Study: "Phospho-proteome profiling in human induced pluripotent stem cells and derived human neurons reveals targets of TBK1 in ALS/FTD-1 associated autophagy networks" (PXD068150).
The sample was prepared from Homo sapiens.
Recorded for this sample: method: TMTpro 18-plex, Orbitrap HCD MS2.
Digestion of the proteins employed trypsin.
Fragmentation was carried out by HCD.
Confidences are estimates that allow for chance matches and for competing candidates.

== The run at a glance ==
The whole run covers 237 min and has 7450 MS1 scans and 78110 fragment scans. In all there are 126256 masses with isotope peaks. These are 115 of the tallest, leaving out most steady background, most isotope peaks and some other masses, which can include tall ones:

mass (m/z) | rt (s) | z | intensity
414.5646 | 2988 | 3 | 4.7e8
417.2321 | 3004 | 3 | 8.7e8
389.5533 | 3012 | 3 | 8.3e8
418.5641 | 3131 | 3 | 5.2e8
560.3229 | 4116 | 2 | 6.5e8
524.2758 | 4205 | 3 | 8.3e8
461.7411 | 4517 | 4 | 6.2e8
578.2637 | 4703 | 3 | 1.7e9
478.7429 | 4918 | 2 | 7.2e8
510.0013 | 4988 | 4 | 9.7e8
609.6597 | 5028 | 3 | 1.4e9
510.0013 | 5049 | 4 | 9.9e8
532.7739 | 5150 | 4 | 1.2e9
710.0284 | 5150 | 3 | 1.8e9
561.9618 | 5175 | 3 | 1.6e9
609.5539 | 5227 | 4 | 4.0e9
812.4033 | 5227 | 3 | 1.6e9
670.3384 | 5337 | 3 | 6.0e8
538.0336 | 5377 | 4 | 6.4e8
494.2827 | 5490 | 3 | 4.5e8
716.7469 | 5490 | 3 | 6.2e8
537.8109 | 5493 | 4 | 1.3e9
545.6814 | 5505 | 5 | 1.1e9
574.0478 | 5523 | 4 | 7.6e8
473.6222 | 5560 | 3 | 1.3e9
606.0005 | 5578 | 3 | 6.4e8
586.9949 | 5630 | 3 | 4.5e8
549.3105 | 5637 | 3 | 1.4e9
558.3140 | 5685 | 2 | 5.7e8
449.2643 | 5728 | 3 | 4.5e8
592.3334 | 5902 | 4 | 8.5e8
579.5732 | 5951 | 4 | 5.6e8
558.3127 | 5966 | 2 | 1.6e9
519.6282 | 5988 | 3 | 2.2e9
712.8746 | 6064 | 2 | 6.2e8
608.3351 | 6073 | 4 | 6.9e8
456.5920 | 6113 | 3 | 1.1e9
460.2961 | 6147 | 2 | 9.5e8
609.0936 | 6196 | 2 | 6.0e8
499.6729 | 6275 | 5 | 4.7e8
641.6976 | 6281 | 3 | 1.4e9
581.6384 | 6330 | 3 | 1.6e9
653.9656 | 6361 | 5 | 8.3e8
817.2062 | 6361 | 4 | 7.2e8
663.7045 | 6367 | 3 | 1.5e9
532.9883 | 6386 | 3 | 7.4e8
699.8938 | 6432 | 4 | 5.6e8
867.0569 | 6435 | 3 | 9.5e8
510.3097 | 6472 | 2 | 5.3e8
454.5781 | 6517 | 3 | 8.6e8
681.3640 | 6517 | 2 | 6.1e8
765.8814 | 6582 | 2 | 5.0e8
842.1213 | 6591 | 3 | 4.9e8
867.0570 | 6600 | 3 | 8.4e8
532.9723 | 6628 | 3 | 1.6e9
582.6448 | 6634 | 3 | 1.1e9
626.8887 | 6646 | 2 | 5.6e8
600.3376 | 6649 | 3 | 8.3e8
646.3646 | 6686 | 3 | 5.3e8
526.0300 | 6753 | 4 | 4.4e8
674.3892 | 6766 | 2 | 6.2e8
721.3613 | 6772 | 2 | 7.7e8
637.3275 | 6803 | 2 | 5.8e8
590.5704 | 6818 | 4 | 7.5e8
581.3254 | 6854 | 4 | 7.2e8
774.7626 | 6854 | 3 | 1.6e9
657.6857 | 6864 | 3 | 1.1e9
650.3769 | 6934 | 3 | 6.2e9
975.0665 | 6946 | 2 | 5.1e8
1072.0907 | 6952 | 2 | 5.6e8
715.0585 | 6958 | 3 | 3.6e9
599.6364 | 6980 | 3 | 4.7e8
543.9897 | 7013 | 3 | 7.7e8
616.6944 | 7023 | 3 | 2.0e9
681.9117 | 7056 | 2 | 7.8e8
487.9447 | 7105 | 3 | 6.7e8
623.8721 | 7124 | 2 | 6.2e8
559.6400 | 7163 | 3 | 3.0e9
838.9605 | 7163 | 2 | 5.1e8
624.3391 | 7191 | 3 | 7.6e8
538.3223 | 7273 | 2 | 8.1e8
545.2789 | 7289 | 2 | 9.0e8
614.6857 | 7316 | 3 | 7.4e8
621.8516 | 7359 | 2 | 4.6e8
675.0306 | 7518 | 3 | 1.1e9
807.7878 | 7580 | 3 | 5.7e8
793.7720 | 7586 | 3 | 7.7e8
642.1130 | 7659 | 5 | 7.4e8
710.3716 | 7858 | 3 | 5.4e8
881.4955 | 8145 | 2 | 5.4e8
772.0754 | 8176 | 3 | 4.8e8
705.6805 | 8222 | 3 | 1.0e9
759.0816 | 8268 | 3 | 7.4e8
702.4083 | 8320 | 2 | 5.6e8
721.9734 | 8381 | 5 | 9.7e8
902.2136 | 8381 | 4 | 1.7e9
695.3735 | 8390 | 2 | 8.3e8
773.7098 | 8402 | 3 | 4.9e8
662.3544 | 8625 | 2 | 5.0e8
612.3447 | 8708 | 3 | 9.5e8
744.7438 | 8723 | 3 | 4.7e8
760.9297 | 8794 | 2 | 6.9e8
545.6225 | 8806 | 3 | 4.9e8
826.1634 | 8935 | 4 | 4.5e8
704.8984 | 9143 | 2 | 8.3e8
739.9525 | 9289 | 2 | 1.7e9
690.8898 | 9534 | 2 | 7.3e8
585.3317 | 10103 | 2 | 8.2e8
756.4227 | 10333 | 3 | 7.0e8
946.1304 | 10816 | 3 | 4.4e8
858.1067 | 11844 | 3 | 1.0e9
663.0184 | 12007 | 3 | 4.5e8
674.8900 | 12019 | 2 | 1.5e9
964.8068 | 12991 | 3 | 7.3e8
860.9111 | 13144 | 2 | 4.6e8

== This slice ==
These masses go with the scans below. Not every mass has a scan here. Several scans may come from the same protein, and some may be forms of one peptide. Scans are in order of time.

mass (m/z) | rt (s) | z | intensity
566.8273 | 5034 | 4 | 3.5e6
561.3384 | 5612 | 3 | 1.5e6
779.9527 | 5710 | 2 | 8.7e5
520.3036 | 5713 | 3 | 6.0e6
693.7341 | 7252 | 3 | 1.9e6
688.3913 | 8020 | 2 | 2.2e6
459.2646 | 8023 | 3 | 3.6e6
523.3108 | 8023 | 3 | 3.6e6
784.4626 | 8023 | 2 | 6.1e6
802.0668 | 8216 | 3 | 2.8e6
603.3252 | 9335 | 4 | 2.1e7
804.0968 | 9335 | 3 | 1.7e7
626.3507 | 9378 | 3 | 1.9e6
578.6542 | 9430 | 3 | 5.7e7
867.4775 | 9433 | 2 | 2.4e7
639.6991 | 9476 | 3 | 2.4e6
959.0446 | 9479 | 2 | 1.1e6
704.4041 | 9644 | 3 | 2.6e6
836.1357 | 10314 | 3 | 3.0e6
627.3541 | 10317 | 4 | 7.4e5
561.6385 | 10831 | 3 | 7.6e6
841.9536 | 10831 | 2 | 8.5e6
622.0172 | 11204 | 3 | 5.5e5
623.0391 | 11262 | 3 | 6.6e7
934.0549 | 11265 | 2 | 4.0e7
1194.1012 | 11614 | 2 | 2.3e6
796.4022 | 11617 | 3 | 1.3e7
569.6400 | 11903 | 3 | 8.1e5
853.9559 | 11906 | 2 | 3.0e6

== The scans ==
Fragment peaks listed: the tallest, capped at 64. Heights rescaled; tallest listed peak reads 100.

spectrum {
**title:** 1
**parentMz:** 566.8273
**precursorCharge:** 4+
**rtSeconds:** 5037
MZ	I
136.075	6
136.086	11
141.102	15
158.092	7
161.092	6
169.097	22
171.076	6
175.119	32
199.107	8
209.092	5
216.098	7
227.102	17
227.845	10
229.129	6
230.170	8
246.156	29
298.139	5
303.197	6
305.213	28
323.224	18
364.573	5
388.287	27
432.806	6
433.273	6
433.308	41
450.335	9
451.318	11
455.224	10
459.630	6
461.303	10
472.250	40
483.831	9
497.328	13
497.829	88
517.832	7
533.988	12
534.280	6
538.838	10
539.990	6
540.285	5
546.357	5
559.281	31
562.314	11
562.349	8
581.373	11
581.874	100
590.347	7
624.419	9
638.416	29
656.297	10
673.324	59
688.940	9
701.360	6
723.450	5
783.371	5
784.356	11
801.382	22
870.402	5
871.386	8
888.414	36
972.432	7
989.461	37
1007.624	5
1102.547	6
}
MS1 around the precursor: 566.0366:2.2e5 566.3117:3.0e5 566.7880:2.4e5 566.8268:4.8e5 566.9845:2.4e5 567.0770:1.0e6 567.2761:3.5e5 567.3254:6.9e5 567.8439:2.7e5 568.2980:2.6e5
Top candidate: [+304.2071]-KK[+304.2071]EPAITSQNSPEAR [99%]
From: Transcription elongation factor A protein 1 (TCEA1, P23193)
Peak annotations: b5^2 581.874 | b3^2 497.829 | y6 673.324 | b1 433.308 | y4 472.250 | y9 989.461 | y8 888.414 | y1 175.119 | y5 559.281 | b6^2 638.416 | y2 246.156 | intact tag 305.213 | int. PA 169.097 | y7 801.382 | int. EP 227.102 | int. PA-CO 141.102 | y7-NH3 784.356 | y6-NH3 656.297 | y4-NH3 455.224 | b7^2 688.940 | y8-NH3 871.386 | int. K[+304.2071]E 562.349 | int. EP-CO 199.107 | y1-NH3 158.092 | int. SQ 216.098 | y9-NH3 972.432 | y2-NH3 229.129 | y10 1102.547 | b7^3 459.630 | int. EPA 298.139 | b4^3 364.573 | y7-H2O 783.371 | b8-H2O^2 723.450 | b4^2 546.357 | y8-H2O 870.402 | int. EP-H2O 209.092

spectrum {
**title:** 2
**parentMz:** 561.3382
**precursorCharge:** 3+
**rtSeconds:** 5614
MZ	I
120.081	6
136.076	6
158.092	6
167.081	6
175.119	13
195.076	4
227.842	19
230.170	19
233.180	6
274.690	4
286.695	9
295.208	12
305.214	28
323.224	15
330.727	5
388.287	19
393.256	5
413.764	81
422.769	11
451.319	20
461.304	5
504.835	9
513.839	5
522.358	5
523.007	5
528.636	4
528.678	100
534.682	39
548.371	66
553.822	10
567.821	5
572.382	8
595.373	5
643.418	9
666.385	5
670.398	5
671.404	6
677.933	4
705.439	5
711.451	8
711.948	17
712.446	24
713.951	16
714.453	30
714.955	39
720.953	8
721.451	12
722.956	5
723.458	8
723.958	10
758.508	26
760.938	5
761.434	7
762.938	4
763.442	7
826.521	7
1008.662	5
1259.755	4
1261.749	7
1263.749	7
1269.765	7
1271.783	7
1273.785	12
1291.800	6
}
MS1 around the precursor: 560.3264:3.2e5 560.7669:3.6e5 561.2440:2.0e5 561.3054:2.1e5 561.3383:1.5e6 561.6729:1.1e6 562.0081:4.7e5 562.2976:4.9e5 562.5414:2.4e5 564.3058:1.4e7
Top candidate: unassigned

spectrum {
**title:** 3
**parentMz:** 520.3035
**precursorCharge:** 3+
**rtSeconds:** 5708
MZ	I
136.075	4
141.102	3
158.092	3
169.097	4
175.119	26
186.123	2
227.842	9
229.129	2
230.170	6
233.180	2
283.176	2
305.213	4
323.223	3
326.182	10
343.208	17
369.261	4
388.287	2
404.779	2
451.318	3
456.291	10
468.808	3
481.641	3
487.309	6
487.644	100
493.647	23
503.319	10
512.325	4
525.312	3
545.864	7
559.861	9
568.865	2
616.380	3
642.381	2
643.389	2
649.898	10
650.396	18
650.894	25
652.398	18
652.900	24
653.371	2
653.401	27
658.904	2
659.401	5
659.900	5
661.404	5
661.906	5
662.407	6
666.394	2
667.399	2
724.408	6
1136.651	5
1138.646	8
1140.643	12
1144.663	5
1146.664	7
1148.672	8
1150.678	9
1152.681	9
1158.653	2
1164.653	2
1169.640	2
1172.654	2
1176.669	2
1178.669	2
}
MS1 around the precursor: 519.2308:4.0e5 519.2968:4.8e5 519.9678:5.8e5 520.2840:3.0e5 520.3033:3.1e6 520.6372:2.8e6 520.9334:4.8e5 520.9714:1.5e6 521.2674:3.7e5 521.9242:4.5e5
Top candidate: [+304.2071]-K[+304.2071]AQS[+79.9663]IPAR [95%]
From: Craniofacial development protein 1 (CFDP1, Q9UEE9)
Peak annotations: parent-H3PO4^3 487.644 | y1 175.119 | y3 343.208 | y4 456.291 | y3-NH3 326.182 | b4-H3PO4^2 503.319 | b5-H3PO4^2 559.861 | y7-H3PO4 724.408 | b1^2 369.261 | intact tag 305.213 | y1-NH3 158.092 | y5-H3PO4 525.312 | b3^2 468.808 | b2^2 404.779 | y6-H3PO4 653.371 | y2-NH3 229.129

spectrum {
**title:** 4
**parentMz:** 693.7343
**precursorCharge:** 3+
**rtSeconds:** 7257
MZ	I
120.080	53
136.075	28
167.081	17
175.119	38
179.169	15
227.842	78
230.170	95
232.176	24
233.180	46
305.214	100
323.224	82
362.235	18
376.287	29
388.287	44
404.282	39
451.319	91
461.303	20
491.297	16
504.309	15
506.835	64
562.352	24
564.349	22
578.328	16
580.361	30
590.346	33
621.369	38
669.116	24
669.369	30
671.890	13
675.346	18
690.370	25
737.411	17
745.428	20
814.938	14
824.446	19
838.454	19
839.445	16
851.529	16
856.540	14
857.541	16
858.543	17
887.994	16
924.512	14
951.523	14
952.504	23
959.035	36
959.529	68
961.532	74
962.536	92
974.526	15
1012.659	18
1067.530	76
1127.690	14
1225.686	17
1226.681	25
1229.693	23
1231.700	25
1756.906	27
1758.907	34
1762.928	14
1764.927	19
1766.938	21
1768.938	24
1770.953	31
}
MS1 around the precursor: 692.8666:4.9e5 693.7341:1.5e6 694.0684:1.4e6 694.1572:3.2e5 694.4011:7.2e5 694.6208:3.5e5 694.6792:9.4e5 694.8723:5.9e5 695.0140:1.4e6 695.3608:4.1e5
Top candidate: [+304.2071]-VGEFSGAN[+0.9840]K[+304.2071]EK[+304.2071] [99%]
From: Thioredoxin (TXN, P10599)
Peak annotations: intact tag 305.214 | y1 451.319 | b8 1067.530 | y3^2 506.835 | imm F 120.080 | b1 404.282 | b3 590.346 | y2 580.361 | a1 376.287 | a3 562.352 | b7 952.504 | y4^2 564.349 | b2 461.303 | y8^2 745.428 | y10^2 838.454 | b5 824.446 | y3 1012.659 | b4 737.411 | y4 1127.690 | a7 924.512 | b10^2 814.938 | y7^2 671.890

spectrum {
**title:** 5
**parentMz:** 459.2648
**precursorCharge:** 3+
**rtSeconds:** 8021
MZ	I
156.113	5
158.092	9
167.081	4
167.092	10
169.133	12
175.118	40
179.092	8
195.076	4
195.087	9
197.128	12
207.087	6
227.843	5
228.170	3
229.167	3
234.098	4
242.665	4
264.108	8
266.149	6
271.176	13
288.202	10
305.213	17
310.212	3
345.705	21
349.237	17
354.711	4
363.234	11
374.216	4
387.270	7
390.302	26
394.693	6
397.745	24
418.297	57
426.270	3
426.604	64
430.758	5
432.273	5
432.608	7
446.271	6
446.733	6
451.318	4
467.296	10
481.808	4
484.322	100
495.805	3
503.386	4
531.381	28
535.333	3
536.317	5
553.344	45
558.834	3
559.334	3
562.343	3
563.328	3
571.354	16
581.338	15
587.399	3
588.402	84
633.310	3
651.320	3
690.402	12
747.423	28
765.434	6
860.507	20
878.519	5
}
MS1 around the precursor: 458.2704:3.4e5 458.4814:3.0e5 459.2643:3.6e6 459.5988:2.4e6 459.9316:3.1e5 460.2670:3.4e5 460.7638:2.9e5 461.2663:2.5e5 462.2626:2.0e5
Top candidate: [+304.2071]-LLGHS[+79.9663]PVLR [99%]
From: M-phase inducer phosphatase 2 (CDC25B, P30305)
Peak annotations: y4 484.322 | b3 588.402 | parent-H3PO4^3 426.604 | b1 418.297 | y5-H3PO4 553.344 | y1 175.118 | b2 531.381 | y7-H3PO4 747.423 | a1 390.302 | b5-H3PO4^2 397.745 | y6-H3PO4^2 345.705 | y8-H3PO4 860.507 | intact tag 305.213 | y2-NH3 271.176 | y6-H3PO4 690.402 | int. PV 197.128 | int. PV-CO 169.133 | b4^2 363.234 | int. GH-CO 167.092 | y4-NH3 467.296 | y2 288.202 | y1-NH3 158.092 | int. GH 195.087 | y3 387.270 | y6^2 394.693 | b5^2 446.733 | b6-H3PO4^2 446.271 | y8-H3PO4^2 430.758 | a2 503.386 | y7-H3PO4^2 374.216 | y4^2 242.665 | y5-H2O 633.310 | y5 651.320 | int. PVL 310.212 | b7-H3PO4^2 495.805

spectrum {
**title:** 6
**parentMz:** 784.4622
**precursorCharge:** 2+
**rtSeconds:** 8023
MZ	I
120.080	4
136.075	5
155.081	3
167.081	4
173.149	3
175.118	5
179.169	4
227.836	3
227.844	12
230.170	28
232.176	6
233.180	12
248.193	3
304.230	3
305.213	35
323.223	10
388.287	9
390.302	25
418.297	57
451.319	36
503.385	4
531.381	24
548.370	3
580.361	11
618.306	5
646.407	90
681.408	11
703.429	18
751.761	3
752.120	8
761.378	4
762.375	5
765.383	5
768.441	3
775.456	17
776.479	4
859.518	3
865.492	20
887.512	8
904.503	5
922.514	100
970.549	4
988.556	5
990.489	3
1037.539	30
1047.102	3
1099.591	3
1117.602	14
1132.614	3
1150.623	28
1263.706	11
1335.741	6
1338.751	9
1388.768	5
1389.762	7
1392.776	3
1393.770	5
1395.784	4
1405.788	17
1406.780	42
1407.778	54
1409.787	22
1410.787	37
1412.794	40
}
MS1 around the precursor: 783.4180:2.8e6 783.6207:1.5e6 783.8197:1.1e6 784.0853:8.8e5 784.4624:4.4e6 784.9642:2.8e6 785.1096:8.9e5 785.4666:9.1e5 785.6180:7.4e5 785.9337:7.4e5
Top candidate: [+304.2071]-LLDGPSTEK[+304.2071] [99%]
From: Transcription elongation factor A protein 1 (TCEA1, P23193)
Peak annotations: y6 922.514 | b3 646.407 | b1 418.297 | y1 451.319 | intact tag 305.213 | y7 1037.539 | y8 1150.623 | a1 390.302 | b2 531.381 | y5 865.492 | b4 703.429 | parent-H2O^2 775.456 | b8 1117.602 | y3 681.408 | y2 580.361 | b6 887.512 | y6-H2O 904.503 | b7 988.556 | b7-H2O 970.549 | a2 503.385 | y4 768.441 | b8-H2O 1099.591 | a6 859.518 | y8-H2O 1132.614 | int. GP 155.081

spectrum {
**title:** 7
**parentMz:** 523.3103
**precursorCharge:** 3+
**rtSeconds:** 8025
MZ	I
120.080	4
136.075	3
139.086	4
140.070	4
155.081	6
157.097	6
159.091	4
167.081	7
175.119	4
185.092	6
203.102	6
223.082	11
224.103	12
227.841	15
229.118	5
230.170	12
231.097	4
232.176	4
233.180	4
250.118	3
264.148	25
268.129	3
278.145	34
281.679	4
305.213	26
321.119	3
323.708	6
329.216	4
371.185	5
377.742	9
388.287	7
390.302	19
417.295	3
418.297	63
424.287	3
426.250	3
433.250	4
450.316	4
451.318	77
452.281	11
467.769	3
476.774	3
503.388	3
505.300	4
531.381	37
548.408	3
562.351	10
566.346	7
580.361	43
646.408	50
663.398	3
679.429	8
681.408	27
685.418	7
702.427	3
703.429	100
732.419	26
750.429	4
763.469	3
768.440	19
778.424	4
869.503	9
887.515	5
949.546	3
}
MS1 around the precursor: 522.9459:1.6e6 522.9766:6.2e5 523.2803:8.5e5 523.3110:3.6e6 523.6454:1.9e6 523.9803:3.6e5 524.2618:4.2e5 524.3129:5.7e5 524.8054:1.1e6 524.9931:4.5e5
The same neutral mass as scan 6, at another charge and at about the same time. The peaks in common include that scan's b2, b3, b4, b6, y1, y2, y3 and y4.
Top candidate: [+304.2071]-LLDGPSTEK[+304.2071] [99%]
From: Transcription elongation factor A protein 1 (TCEA1, P23193)
Peak annotations: b4 703.429 | y1 451.318 | b1 418.297 | b3 646.408 | y2 580.361 | b2 531.381 | y3 681.408 | intact tag 305.213 | y4 768.440 | a1 390.302 | y2-H2O 562.351 | b6-H2O 869.503 | int. PS-H2O 167.081 | b4-H2O 685.418 | int. PS-CO 157.097 | int. GP 155.081 | int. TE-CO 203.102 | int. PS 185.092 | b6 887.515 | int. LD 229.118 | y2-H2O^2 281.679 | y5^2 433.250 | y4-H2O 750.429 | int. TE 231.097 | a2 503.388 | y3-H2O 663.398

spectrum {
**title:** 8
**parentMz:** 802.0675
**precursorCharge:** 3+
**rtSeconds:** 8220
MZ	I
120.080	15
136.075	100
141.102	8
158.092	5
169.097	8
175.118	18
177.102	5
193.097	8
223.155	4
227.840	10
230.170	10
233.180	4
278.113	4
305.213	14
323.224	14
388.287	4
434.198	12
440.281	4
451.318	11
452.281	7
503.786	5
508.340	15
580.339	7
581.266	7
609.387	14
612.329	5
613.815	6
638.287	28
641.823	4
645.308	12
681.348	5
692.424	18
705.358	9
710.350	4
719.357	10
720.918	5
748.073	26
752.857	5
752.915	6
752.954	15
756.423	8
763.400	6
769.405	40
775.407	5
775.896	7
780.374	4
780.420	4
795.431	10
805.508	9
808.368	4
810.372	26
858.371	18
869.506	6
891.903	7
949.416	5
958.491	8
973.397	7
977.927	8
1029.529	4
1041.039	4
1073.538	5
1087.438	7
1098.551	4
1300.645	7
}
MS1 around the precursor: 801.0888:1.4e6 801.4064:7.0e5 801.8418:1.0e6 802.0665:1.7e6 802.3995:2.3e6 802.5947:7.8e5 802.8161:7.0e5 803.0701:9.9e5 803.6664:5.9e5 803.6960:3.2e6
Top candidate: [+304.2071]-FQTNYAS[+79.9663]TTHLM[+15.9949]TGK[+304.2071] [60%] / [+304.2071]-FQTNYAST[+79.9663]THLM[+15.9949]TGK[+304.2071] [20%] / [+304.2071]-FQTNYASTT[+79.9663]HLM[+15.9949]TGK[+304.2071] [20%]
From: Bridge-like lipid transfer protein family member 1 (BLTP1, Q2LD37)
Peak annotations, assuming the first: imm Y 136.075 | parent-H3PO4^3 769.405 | y4-CH4SO 692.424 | imm F 120.080 | y2 508.340 | intact tag 305.213 | y3 609.387 | y1 451.318 | b10-H3PO4^2 719.357 | b4 795.431 | y5-CH4SO 805.508 | y4 756.423 | b5 958.491 | b2 580.339 | b9-H3PO4 1300.645 | b1 452.281 | b11-H3PO4^2 775.896 | y5 869.506 | y6^2 503.786 | b6 1029.529 | int. NY 278.113 | b7-H3PO4 1098.551

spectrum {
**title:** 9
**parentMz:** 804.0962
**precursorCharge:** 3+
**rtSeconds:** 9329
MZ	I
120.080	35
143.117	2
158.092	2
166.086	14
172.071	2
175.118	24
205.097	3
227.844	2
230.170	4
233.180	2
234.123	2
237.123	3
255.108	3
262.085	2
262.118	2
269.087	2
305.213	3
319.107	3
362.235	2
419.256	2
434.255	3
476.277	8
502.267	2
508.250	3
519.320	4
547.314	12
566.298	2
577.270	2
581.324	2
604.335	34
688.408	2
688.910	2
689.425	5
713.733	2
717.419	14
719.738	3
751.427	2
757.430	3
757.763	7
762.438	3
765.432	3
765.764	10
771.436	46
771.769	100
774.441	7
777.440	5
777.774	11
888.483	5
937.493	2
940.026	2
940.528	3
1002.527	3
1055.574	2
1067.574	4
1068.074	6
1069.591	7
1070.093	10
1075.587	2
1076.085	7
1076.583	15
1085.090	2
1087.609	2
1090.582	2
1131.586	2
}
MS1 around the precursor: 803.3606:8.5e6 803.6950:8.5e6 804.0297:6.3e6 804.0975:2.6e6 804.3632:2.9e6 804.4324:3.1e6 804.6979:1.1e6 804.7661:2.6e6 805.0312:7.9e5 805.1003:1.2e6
Top candidate: [+304.2071]-EFLNEK[+304.2071]PRLS[+79.9663]FADR [90%]
From: Protein kinase C theta type (PRKCQ, Q04759)
Peak annotations: parent-H3PO4^3 iso1 771.769 | parent-H3PO4^3 771.436 | imm F 120.080 | y1 175.118 | b13-H3PO4^2 iso1 1070.093 | b13-H3PO4^2 1069.591 | b1 434.255 | intact tag 305.213 | y13-H3PO4^2 iso1 940.528 | y4 508.250 | b5 937.493 | y9-H3PO4^2 iso1 688.910 | y13-H3PO4^2 940.026 | y1-NH3 158.092 | y9-H3PO4^2 688.408 | y5-H3PO4 577.270 | b2 581.324

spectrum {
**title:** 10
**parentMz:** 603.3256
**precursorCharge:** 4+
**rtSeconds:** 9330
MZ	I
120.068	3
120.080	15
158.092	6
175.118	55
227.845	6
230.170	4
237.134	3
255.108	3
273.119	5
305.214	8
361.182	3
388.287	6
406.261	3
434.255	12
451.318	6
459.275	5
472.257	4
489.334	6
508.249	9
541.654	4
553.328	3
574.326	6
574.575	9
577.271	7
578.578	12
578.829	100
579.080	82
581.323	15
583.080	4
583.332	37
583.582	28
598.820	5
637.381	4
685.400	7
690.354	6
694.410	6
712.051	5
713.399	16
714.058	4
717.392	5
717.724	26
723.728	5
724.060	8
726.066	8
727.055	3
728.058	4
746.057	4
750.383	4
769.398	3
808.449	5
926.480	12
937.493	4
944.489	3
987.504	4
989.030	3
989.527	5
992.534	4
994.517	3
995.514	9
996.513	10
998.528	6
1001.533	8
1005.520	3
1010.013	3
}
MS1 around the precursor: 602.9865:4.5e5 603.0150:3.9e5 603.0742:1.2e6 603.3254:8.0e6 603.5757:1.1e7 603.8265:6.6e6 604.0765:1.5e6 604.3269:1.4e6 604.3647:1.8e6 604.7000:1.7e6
The same neutral mass as scan 9, in a different charge state and at about the same time. The peaks in common include that scan's b1, b2, b5, y1 and y4.
Top candidate: [+304.2071]-EFLNEK[+304.2071]PRLS[+79.9663]FADR [99%]
From: Protein kinase C theta type (PRKCQ, Q04759)
Peak annotations: parent-H3PO4^4 578.829 | parent-H3PO4^4 iso1 579.080 | y1 175.118 | b2 581.323 | imm F 120.080 | b1 434.255 | y4 508.249 | intact tag 305.214 | y5-H3PO4 577.271 | b6^2 685.400 | y6-H3PO4 690.354 | y1-NH3 158.092 | b3 694.410 | y2-NH3 273.119 | b4 808.449 | parent-H2O^4 598.820 | b8^3 541.654 | b5 937.493 | b13^3 746.057 | y8-H3PO4^2 472.257 | y3 361.182 | a2 553.328 | a1 406.261

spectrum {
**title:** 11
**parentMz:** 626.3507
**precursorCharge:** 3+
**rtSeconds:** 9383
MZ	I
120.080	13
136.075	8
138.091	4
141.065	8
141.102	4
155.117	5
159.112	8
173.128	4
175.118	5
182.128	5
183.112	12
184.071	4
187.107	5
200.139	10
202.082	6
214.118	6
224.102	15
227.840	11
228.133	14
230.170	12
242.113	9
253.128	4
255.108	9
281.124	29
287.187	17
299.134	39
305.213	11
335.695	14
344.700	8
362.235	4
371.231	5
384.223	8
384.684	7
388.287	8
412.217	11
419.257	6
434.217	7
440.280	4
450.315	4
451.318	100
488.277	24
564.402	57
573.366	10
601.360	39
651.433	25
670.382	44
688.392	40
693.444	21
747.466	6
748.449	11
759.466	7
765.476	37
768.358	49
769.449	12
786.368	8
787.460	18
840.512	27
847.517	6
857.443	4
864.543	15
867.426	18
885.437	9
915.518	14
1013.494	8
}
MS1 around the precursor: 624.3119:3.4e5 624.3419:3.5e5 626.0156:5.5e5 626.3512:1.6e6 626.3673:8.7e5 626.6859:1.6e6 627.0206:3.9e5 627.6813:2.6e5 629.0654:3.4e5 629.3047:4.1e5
Top candidate: [+304.2071]-GGS[+79.9663]ISVQVNSIK[+304.2071] [99%]
From: Nucleolar and coiled-body phosphoprotein 1 (NOLC1, Q14978)
Peak annotations: y1 451.318 | y2 564.402 | b5-H2O 768.358 | b5-H3PO4 688.392 | b4-H3PO4 601.360 | y4 765.476 | y3 651.433 | b3-H3PO4 488.277 | b6-H2O 867.426 | b6-H3PO4 787.460 | y5 864.543 | int. VQ 228.133 | b7-H3PO4 915.518 | intact tag 305.213 | y4-NH3 748.449 | int. VQ-CO 200.139 | b6 885.437 | b7 1013.494 | int. SV-CO 159.112 | b5 786.368 | y5-NH3 847.517 | int. NS 202.082 | y4-H2O 747.466 | b2 419.257 | int. VN 214.118 | int. SV 187.107 | a6 857.443 | b1 362.235 | int. NS-H2O 184.071

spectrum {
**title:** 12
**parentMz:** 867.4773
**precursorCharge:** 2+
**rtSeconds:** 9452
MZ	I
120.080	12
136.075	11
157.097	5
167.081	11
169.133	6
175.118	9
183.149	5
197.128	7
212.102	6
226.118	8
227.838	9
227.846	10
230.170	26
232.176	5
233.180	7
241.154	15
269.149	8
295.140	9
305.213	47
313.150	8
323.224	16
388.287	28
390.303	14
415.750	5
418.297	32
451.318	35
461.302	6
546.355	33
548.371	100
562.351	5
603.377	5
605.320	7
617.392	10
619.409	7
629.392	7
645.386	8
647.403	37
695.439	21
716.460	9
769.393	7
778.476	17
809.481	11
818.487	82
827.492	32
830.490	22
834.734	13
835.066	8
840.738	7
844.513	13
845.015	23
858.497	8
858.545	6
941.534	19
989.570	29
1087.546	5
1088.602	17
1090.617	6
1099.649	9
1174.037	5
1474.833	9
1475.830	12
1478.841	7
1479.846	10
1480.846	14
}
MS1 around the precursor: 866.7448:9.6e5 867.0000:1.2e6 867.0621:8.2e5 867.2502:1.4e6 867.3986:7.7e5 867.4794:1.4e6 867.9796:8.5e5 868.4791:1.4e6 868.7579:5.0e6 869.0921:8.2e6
Top candidate: [+304.2071]-LQTPNT[+79.9663]FPK[+304.2071] [99%]
From: Nucleolar and coiled-body phosphoprotein 1 (NOLC1, Q14978)
Peak annotations: y2 548.371 | parent-H3PO4^2 818.487 | intact tag 305.213 | b3 647.403 | y1 451.318 | b2 546.355 | b1 418.297 | y6-H3PO4 989.570 | y3 695.439 | b6-H3PO4 941.534 | b7-H3PO4 1088.602 | y4-H3PO4 778.476 | a1 390.303 | imm F 120.080 | int. TPN-H2O 295.140 | int. TPN 313.150 | b5 858.497 | b3-H2O 629.392 | a3 619.409 | y7-H3PO4 1090.617 | int. PN 212.102 | y6 1087.546

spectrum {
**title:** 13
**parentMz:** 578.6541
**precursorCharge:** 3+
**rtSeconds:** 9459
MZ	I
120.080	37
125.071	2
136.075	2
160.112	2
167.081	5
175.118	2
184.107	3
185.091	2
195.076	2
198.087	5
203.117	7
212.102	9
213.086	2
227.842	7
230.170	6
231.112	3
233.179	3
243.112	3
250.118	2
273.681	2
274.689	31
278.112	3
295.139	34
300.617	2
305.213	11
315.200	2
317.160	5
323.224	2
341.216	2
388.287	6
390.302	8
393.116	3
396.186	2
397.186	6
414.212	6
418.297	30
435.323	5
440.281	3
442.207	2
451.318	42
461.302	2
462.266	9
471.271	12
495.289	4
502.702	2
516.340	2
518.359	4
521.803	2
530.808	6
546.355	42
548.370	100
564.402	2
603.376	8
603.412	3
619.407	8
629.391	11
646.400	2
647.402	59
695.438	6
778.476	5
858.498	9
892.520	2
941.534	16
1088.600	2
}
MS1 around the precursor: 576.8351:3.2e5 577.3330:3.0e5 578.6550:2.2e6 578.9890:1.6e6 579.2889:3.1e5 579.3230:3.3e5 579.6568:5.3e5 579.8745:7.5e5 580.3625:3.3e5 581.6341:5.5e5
The same neutral mass as scan 12, in a different charge state and at about the same time. The peaks in common include scan 12's b1, b2, b3, b5, y1, y2 and y3.
Top candidate: [+304.2071]-LQTPNT[+79.9663]FPK[+304.2071] [99%]
From: Nucleolar and coiled-body phosphoprotein 1 (NOLC1, Q14978)
Peak annotations: y2 548.370 | b3 647.402 | b2 546.355 | y1 451.318 | imm F 120.080 | y2^2 274.689 | b1 418.297 | b6-H3PO4 941.534 | intact tag 305.213 | b3-H2O 629.391 | b5 858.498 | int. PN 212.102 | a3 619.407 | a1 390.302 | y3 695.438 | y4-H3PO4 778.476 | a2 518.359 | y6-H3PO4^2 495.289 | int. PN-CO 184.107 | int. PNT[+79.9663] 393.116 | y5-H3PO4 892.520 | b7-H3PO4 1088.600

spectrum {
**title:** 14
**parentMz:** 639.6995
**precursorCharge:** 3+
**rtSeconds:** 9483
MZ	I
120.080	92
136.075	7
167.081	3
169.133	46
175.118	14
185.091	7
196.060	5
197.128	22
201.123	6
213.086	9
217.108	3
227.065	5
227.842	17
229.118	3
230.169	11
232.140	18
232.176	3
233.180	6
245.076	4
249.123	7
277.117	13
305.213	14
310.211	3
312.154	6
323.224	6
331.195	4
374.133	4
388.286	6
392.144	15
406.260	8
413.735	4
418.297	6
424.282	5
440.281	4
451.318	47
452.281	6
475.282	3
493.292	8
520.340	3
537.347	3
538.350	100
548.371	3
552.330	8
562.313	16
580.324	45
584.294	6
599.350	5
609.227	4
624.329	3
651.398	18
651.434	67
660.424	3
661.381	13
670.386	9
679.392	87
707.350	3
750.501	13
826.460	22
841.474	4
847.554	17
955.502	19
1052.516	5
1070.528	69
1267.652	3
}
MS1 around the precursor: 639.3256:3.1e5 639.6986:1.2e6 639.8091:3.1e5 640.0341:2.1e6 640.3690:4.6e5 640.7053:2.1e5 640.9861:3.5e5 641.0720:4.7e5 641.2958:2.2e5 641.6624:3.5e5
Top candidate: [+304.2071]-TSSVFEDPVISK[+304.2071] [99%]
From: Small ribosomal subunit protein uS7m (MRPS7, Q9Y2R9)
Peak annotations: y2 538.350 | imm F 120.080 | b4 679.392 | b7 1070.528 | y3 651.434 | y1 451.318 | int. PV-CO 169.133 | b3 580.324 | b5 826.460 | int. PV 197.128 | b6 955.502 | a4 651.398 | y5 847.554 | b3-H2O 562.313 | int. FED 392.144 | intact tag 305.213 | y4 750.501 | b4-H2O 661.381 | int. FE 277.117 | int. DP 213.086 | b1 406.260 | b2 493.292 | a3 552.330 | int. FE-CO 249.123 | int. DP-CO 185.091 | int. DPV 312.154 | int. IS 201.123 | int. ED-H2O 227.065 | y5^2 424.282 | b7-H2O 1052.516 | int. FED-H2O 374.133 | int. ED 245.076 | int. PVI 310.211 | b2-H2O 475.282 | y2-H2O 520.340

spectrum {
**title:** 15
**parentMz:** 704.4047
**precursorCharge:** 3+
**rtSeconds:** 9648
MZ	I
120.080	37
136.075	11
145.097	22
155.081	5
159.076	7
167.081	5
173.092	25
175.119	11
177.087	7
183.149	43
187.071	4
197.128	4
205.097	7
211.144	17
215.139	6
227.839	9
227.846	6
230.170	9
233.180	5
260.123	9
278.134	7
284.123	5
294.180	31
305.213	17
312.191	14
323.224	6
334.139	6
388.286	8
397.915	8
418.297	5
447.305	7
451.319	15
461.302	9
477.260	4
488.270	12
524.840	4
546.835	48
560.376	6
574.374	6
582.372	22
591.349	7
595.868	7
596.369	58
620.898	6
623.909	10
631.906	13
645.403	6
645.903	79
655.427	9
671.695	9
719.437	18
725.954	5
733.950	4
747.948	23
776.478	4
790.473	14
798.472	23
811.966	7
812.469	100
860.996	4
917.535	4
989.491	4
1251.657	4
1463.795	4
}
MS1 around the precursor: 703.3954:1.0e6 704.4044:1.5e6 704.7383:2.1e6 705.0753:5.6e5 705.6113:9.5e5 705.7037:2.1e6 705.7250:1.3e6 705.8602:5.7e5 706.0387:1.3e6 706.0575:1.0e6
Top candidate: unidentified

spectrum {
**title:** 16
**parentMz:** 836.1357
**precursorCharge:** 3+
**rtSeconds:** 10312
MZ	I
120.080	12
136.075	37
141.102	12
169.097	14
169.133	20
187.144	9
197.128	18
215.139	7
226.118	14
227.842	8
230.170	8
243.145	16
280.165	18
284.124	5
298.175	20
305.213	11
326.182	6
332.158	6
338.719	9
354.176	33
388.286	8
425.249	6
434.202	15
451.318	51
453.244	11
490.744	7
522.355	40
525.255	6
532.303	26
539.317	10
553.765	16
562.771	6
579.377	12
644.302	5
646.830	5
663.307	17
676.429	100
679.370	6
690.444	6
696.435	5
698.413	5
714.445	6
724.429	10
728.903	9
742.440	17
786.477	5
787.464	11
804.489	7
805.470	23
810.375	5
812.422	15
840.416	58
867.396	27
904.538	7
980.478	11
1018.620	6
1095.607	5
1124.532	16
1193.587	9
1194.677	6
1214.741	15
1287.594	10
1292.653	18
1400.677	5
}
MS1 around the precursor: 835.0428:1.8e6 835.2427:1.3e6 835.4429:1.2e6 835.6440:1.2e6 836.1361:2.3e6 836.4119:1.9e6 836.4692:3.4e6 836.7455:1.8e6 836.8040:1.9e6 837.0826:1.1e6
Top candidate: [+304.2071]-GTS[+79.9663]PLPAGQVPVTLQPQK[+304.2071] [90%] / [+304.2071]-GT[+79.9663]SPLPAGQVPVTLQPQK[+304.2071] [5%]
From: Endogenous retrovirus group K member 8 Gag polyprotein (ERVK-8, P62685) (or a close relative)
Peak annotations, assuming the first: y3 676.429 | b5 840.416 | y1 451.318 | int. QPQ 354.176 | b3-H3PO4 532.303 | int. PVT 298.175 | int. PVT-H2O 280.165 | b10 1292.653 | b5-H3PO4 742.440 | y8 1214.741 | a5 812.422 | int. PAG 226.118 | y2 579.377 | y4-NH3 787.464 | int. PAGQV 453.244 | intact tag 305.213 | int. PVTLQ 539.317 | y3^2 338.719 | b9 1193.587 | y4 804.489 | b10-H3PO4 1194.677 | y6 1018.620 | y4-H2O 786.477 | b9-H3PO4 1095.607

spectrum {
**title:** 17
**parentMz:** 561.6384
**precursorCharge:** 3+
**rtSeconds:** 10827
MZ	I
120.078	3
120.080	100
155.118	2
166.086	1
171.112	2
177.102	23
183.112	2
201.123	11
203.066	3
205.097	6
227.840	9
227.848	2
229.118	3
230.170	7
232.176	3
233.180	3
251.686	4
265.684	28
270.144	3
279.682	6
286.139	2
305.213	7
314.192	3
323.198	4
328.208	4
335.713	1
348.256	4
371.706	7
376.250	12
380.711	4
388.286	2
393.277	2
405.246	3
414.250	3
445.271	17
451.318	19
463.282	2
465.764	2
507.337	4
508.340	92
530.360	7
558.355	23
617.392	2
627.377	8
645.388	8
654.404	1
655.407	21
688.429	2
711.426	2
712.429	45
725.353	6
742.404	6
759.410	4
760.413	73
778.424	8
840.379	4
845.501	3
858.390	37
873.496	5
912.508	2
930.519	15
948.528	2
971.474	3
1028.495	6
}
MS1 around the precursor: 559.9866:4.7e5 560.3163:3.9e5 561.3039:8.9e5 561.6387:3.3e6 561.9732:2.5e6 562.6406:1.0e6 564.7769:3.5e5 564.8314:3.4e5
Top candidate: [+304.2071]-AS[+79.9663]LSDIGFGK[+304.2071] [98%]
From: Cyclin-dependent kinase 18 (CDK18, Q07002)
Peak annotations: imm F 120.080 | y2 508.340 | b5-H3PO4 760.413 | y4 712.429 | b5 858.390 | int. GF-CO 177.102 | b3-H3PO4 558.355 | y3 655.407 | y1 451.318 | b2-H3PO4 445.271 | b7-H3PO4 930.519 | b1 376.250 | int. LS 201.123 | b4-H3PO4 645.388 | intact tag 305.213 | b7 1028.495 | int. GF 205.097 | b4-H2O 725.353 | b6-H3PO4 873.496 | a1 348.256 | y3^2 328.208 | b5-H2O 840.379 | int. SD 203.066 | b6 971.474 | int. DI 229.118 | int. DIG 286.139 | int. IG 171.112 | int. LS-H2O 183.112

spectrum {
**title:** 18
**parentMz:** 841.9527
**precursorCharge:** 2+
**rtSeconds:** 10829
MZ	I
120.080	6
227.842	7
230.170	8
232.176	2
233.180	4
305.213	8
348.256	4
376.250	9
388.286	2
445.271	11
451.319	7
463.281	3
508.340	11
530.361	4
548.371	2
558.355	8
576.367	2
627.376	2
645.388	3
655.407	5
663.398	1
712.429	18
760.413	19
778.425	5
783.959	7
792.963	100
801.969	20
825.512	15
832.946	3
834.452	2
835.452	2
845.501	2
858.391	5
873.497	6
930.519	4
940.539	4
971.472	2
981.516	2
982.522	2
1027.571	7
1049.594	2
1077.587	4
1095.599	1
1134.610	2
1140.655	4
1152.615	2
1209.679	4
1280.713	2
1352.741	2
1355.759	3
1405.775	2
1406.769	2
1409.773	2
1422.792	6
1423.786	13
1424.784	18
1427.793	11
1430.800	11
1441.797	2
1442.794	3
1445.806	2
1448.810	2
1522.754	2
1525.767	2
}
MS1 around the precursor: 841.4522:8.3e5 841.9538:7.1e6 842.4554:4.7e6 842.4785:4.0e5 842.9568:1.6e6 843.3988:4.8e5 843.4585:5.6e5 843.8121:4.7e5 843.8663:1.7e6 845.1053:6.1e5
Same neutral mass as scan 17, in a different charge state and at about the same time. Recurring here: scan 17's b1, b5, b6, y1, y2, y3 and y4.
Top candidate: [+304.2071]-AS[+79.9663]LSDIGFGK[+304.2071] [90%] / [+304.2071]-ASLS[+79.9663]DIGFGK[+304.2071] [10%]
From: Cyclin-dependent kinase 18 (CDK18, Q07002)
Peak annotations, assuming the first: parent-H3PO4^2 792.963 | b5-H3PO4 760.413 | y4 712.429 | y5 825.512 | y2 508.340 | b2-H3PO4 445.271 | b1 376.250 | b3-H3PO4 558.355 | intact tag 305.213 | y7 1027.571 | y1 451.319 | imm F 120.080 | b6-H3PO4 873.497 | y3 655.407 | b5 858.391 | y8 1140.655 | y6 940.539 | b7-H3PO4 930.519 | y9-H3PO4 1209.679 | b8-H3PO4 1077.587 | a1 348.256 | parent-H2O^2 832.946 | b4-H3PO4 645.388 | b9-H3PO4 1134.610 | b6 971.472

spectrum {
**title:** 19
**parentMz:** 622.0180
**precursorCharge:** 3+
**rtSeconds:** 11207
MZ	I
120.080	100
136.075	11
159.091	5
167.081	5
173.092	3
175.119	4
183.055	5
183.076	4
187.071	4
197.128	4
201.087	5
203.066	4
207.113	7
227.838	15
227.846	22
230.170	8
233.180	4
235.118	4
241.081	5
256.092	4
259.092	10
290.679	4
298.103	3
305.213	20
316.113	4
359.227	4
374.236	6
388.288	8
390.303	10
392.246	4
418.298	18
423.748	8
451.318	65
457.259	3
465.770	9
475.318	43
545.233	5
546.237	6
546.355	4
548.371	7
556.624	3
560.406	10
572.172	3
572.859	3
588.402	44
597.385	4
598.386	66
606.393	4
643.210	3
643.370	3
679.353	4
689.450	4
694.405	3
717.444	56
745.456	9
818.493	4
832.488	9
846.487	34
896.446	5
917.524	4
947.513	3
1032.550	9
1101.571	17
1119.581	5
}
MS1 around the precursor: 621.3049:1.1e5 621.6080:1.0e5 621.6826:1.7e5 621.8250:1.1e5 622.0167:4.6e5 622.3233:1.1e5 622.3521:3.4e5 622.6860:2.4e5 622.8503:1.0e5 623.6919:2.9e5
Top candidate: [+304.2071]-IGIEEADSFFK[+304.2071] [99%]
From: BLOC-2 complex member HPS3 (HPS3, Q969F9)
Peak annotations: imm F 120.080 | y2 598.386 | y1 451.318 | b4 717.444 | b3 588.402 | b2 475.318 | b5 846.487 | intact tag 305.213 | b1 418.298 | b8-H2O 1101.571 | a3 560.406 | int. EE 259.092 | a1 390.303 | b7 1032.550 | y3 745.456 | y4 832.488 | int. EE-H2O 241.081 | b8 1119.581 | int. EA 201.087 | b6 917.524 | int. EA-H2O 183.076 | int. AD 187.071 | a5 818.493 | int. DS 203.066 | int. EAD 316.113 | a4 689.450 | y5 947.513 | int. EAD-H2O 298.103 | int. EA-CO 173.092

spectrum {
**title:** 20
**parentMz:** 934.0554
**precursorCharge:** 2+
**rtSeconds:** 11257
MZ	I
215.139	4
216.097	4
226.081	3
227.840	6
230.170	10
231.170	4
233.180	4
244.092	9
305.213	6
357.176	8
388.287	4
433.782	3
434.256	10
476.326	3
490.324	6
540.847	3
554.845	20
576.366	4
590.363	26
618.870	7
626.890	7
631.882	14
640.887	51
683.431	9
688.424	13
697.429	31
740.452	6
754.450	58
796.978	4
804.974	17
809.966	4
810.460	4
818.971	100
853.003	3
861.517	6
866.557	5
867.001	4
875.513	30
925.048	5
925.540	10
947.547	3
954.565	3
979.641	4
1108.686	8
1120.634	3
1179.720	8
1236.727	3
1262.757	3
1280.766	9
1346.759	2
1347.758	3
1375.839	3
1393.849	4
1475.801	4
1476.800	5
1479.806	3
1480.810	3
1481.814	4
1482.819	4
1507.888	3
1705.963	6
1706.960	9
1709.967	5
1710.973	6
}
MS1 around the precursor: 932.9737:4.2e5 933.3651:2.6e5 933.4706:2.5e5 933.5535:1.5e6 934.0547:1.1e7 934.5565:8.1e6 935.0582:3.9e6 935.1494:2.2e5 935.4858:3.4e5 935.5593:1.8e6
Top candidate: [+304.2071]-EK[+304.2071]LEATINELV [99%]
From: Thioredoxin (TXN, P10599)
Peak annotations: b9^2 818.971 | b8^2 754.450 | b6^2 640.887 | b7^2 697.429 | b10^2 875.513 | b5^2 590.363 | b6-H2O^2 631.882 | b7-H2O^2 688.424 | b1 434.256 | parent-NH3^2 925.540 | b6 1280.766 | int. NE 244.092 | b4 1108.686 | b5 1179.720 | int. INE 357.176 | intact tag 305.213 | b2 866.557 | parent-H2O^2 925.048 | b3 979.641 | b9-NH3^2 810.460 | b10-NH3^2 867.001 | int. TI 215.139 | y2 231.170 | b7 1393.849 | b9-H2O^2 809.966 | int. NE-CO 216.097 | b6-H2O 1262.757 | int. NE-H2O 226.081 | b7-H2O 1375.839 | b8 1507.888

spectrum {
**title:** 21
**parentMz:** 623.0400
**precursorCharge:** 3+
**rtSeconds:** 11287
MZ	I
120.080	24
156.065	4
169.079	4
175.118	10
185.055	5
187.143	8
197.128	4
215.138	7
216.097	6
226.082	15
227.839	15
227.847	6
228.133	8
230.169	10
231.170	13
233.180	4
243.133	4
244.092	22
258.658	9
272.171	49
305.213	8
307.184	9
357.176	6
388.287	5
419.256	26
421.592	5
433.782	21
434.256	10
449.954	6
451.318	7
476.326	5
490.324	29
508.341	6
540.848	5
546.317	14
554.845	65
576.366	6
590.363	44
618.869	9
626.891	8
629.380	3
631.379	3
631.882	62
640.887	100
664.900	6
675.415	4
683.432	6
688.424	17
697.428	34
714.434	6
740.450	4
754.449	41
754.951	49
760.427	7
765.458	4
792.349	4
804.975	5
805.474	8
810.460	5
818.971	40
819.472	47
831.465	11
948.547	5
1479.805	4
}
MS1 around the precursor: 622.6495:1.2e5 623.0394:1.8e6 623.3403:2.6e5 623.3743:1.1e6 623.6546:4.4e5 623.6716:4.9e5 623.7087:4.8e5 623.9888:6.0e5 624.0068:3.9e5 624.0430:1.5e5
The same neutral mass as scan 20, at another charge. Recurring here: scan 20's b1, b5^2, b6^2, b7^2, b8^2, b9^2 and y2.
Top candidate: [+304.2071]-EK[+304.2071]LEATINELV [99%]
From: Thioredoxin (TXN, P10599)
Peak annotations: b6^2 640.887 | b4^2 554.845 | b6-H2O^2 631.882 | b8^2 iso1 754.951 | b9^2 iso1 819.472 | b5^2 590.363 | b8^2 754.449 | b9^2 818.971 | b7^2 697.428 | b3^2 490.324 | int. NE 244.092 | b2^2 433.782 | b7-H2O^2 688.424 | int. NE-H2O 226.082 | y2 231.170 | b1 434.256 | int. IN 228.133 | intact tag 305.213 | int. TI-CO 187.143 | int. TI 215.138 | int. NE-CO 216.097 | int. INE 357.176 | b9-NH3^2 810.460 | int. LE 243.133 | int. TI-H2O 197.128

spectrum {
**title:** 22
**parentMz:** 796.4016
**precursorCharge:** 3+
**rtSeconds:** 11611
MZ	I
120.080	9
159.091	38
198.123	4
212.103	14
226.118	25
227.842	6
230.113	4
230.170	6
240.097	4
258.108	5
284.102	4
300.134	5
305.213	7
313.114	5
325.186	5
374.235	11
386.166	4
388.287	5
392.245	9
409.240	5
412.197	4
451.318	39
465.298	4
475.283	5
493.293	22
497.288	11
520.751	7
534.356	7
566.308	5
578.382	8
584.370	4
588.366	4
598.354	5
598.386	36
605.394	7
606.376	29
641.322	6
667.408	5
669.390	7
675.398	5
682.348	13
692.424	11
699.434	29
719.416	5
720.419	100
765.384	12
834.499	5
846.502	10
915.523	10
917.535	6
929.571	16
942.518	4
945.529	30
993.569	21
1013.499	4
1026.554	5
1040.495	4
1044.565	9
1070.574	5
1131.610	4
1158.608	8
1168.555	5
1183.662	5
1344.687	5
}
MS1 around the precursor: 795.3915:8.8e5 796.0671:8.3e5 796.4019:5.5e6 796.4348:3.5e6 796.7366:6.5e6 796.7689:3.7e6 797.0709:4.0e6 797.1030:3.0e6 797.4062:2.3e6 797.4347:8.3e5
Top candidate: [+304.2071]-STLNPQWNES[+79.9663]FTFK[+304.2071] [99%]
From: Protein kinase C alpha type (PRKCA, P17252)
Peak annotations: b4 720.419 | y1 451.318 | imm W 159.091 | y2 598.386 | b6 945.529 | y3 699.434 | b3 606.376 | int. PQ 226.118 | b2 493.293 | int. NP 212.103 | a4 692.424 | y4 846.502 | y5-H3PO4 915.523 | b1 392.245 | y6-H3PO4 1044.565 | imm F 120.080 | a3 578.382 | y7-H3PO4 1158.608 | intact tag 305.213 | a6 917.535 | int. LNP 325.186 | y8-H3PO4 1344.687 | b2-H2O 475.283 | int. PQ-CO 198.123 | int. PQW 412.197 | b7 1131.610 | b3-H2O 588.366 | y5 1013.499 | a2 465.298

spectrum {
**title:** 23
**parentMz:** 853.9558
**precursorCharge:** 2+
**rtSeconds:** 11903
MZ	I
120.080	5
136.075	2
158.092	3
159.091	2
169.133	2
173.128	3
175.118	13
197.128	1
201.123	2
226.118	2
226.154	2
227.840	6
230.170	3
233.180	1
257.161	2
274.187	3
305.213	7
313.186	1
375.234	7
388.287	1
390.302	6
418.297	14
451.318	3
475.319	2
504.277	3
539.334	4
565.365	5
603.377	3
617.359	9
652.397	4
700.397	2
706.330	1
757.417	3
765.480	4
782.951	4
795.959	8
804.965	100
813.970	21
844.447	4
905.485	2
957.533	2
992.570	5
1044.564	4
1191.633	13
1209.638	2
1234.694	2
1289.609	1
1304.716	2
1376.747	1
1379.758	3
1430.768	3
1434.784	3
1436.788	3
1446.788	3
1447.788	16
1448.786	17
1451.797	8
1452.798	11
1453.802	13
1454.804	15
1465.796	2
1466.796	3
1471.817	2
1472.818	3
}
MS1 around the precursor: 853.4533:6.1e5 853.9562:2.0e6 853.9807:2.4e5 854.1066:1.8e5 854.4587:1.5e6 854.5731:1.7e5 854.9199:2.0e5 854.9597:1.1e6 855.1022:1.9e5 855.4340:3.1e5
Top candidate: [+304.2071]-IFSLSGT[+79.9663]LETVR [90%] / [+304.2071]-IFSLS[+79.9663]GTLETVR [5%]
From: Polymerase delta-interacting protein 2 (POLDIP2, Q9Y2S7)
Peak annotations, assuming the first: parent-H3PO4^2 804.965 | b1 418.297 | y11-H3PO4 1191.633 | y1 175.118 | y5 617.359 | y3 375.234 | intact tag 305.213 | a1 390.302 | b7-H3PO4 992.570 | b2 565.365 | imm F 120.080 | b3 652.397 | y10-H3PO4 1044.564 | y8-H3PO4 844.447 | b4 765.480 | y4 504.277 | y7-H3PO4 757.417 | int. SL-CO 173.128 | y2 274.187 | y1-NH3 158.092 | b9-H3PO4 1234.694 | y2-NH3 257.161 | int. SL 201.123 | y6-H3PO4 700.397 | y9-H3PO4 957.533 | y11 1289.609

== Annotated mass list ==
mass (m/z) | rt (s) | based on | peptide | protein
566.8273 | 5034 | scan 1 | [+304.2071]-KK[+304.2071]EPAITSQNSPEAR | TCEA1
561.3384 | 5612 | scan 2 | not assigned | -
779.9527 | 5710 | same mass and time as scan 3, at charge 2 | [+304.2071]-K[+304.2071]AQS[+79.9663]IPAR | CFDP1
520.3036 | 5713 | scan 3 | [+304.2071]-K[+304.2071]AQS[+79.9663]IPAR | CFDP1
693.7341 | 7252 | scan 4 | [+304.2071]-VGEFSGAN[+0.9840]K[+304.2071]EK[+304.2071] | TXN
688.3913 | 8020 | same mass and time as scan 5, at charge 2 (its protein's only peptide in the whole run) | [+304.2071]-LLGHS[+79.9663]PVLR | CDC25B (rests on one peptide)
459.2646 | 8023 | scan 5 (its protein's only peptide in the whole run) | [+304.2071]-LLGHS[+79.9663]PVLR | CDC25B (rests on one peptide)
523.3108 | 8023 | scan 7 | [+304.2071]-LLDGPSTEK[+304.2071] | TCEA1
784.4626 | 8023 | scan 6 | [+304.2071]-LLDGPSTEK[+304.2071] | TCEA1
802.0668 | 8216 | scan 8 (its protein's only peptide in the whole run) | [+304.2071]-FQTNYAS[+79.9663]TTHLM[+15.9949]TGK[+304.2071] (site uncertain) | BLTP1 (rests on one peptide)
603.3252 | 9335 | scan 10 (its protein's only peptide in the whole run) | [+304.2071]-EFLNEK[+304.2071]PRLS[+79.9663]FADR | PRKCQ (rests on one peptide)
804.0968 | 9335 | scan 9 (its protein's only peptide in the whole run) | [+304.2071]-EFLNEK[+304.2071]PRLS[+79.9663]FADR | PRKCQ (rests on one peptide)
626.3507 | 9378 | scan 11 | [+304.2071]-GGS[+79.9663]ISVQVNSIK[+304.2071] | NOLC1
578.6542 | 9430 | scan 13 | [+304.2071]-LQTPNT[+79.9663]FPK[+304.2071] | NOLC1
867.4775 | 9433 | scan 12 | [+304.2071]-LQTPNT[+79.9663]FPK[+304.2071] | NOLC1
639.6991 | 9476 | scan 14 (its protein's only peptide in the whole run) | [+304.2071]-TSSVFEDPVISK[+304.2071] | MRPS7 (rests on one peptide)
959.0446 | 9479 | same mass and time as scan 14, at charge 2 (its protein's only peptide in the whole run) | [+304.2071]-TSSVFEDPVISK[+304.2071] | MRPS7 (rests on one peptide)
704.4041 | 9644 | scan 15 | not assigned | -
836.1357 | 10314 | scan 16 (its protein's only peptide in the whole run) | [+304.2071]-GTS[+79.9663]PLPAGQVPVTLQPQK[+304.2071] (site uncertain) | ERVK-8 (or a close relative) (rests on one peptide)
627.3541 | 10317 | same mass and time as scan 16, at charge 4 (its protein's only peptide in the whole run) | [+304.2071]-GTS[+79.9663]PLPAGQVPVTLQPQK[+304.2071] (site uncertain) | ERVK-8 (or a close relative) (rests on one peptide)
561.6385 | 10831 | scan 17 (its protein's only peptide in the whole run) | [+304.2071]-AS[+79.9663]LSDIGFGK[+304.2071] | CDK18 (rests on one peptide)
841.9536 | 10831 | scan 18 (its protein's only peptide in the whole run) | [+304.2071]-AS[+79.9663]LSDIGFGK[+304.2071] (site uncertain) | CDK18 (rests on one peptide)
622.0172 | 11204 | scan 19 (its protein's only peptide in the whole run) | [+304.2071]-IGIEEADSFFK[+304.2071] | HPS3 (rests on one peptide)
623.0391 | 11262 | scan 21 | [+304.2071]-EK[+304.2071]LEATINELV | TXN
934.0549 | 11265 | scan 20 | [+304.2071]-EK[+304.2071]LEATINELV | TXN
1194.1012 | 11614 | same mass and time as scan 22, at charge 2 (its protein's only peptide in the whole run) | [+304.2071]-STLNPQWNES[+79.9663]FTFK[+304.2071] | PRKCA (rests on one peptide)
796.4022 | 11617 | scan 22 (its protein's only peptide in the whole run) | [+304.2071]-STLNPQWNES[+79.9663]FTFK[+304.2071] | PRKCA (rests on one peptide)
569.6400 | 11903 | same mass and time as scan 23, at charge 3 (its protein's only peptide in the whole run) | [+304.2071]-IFSLSGT[+79.9663]LETVR (site uncertain) | POLDIP2 (rests on one peptide)
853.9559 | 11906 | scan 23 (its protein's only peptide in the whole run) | [+304.2071]-IFSLSGT[+79.9663]LETVR (site uncertain) | POLDIP2 (rests on one peptide)

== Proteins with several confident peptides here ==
- Scans 1, 6 and 7: 2 peptides of Transcription elongation factor A protein 1 (TCEA1, P23193). These scans cover residues 76-84 and 90-104 of its 301 residues.
- Scans 4, 20 and 21: 2 peptides of Thioredoxin (TXN, P10599). These scans cover residues 86-105 of its 105 residues.
- Scans 11, 12 and 13: 2 peptides of Nucleolar and coiled-body phosphoprotein 1 (NOLC1, Q14978). These scans cover residues 605-613 and 684-695 of its 699 residues.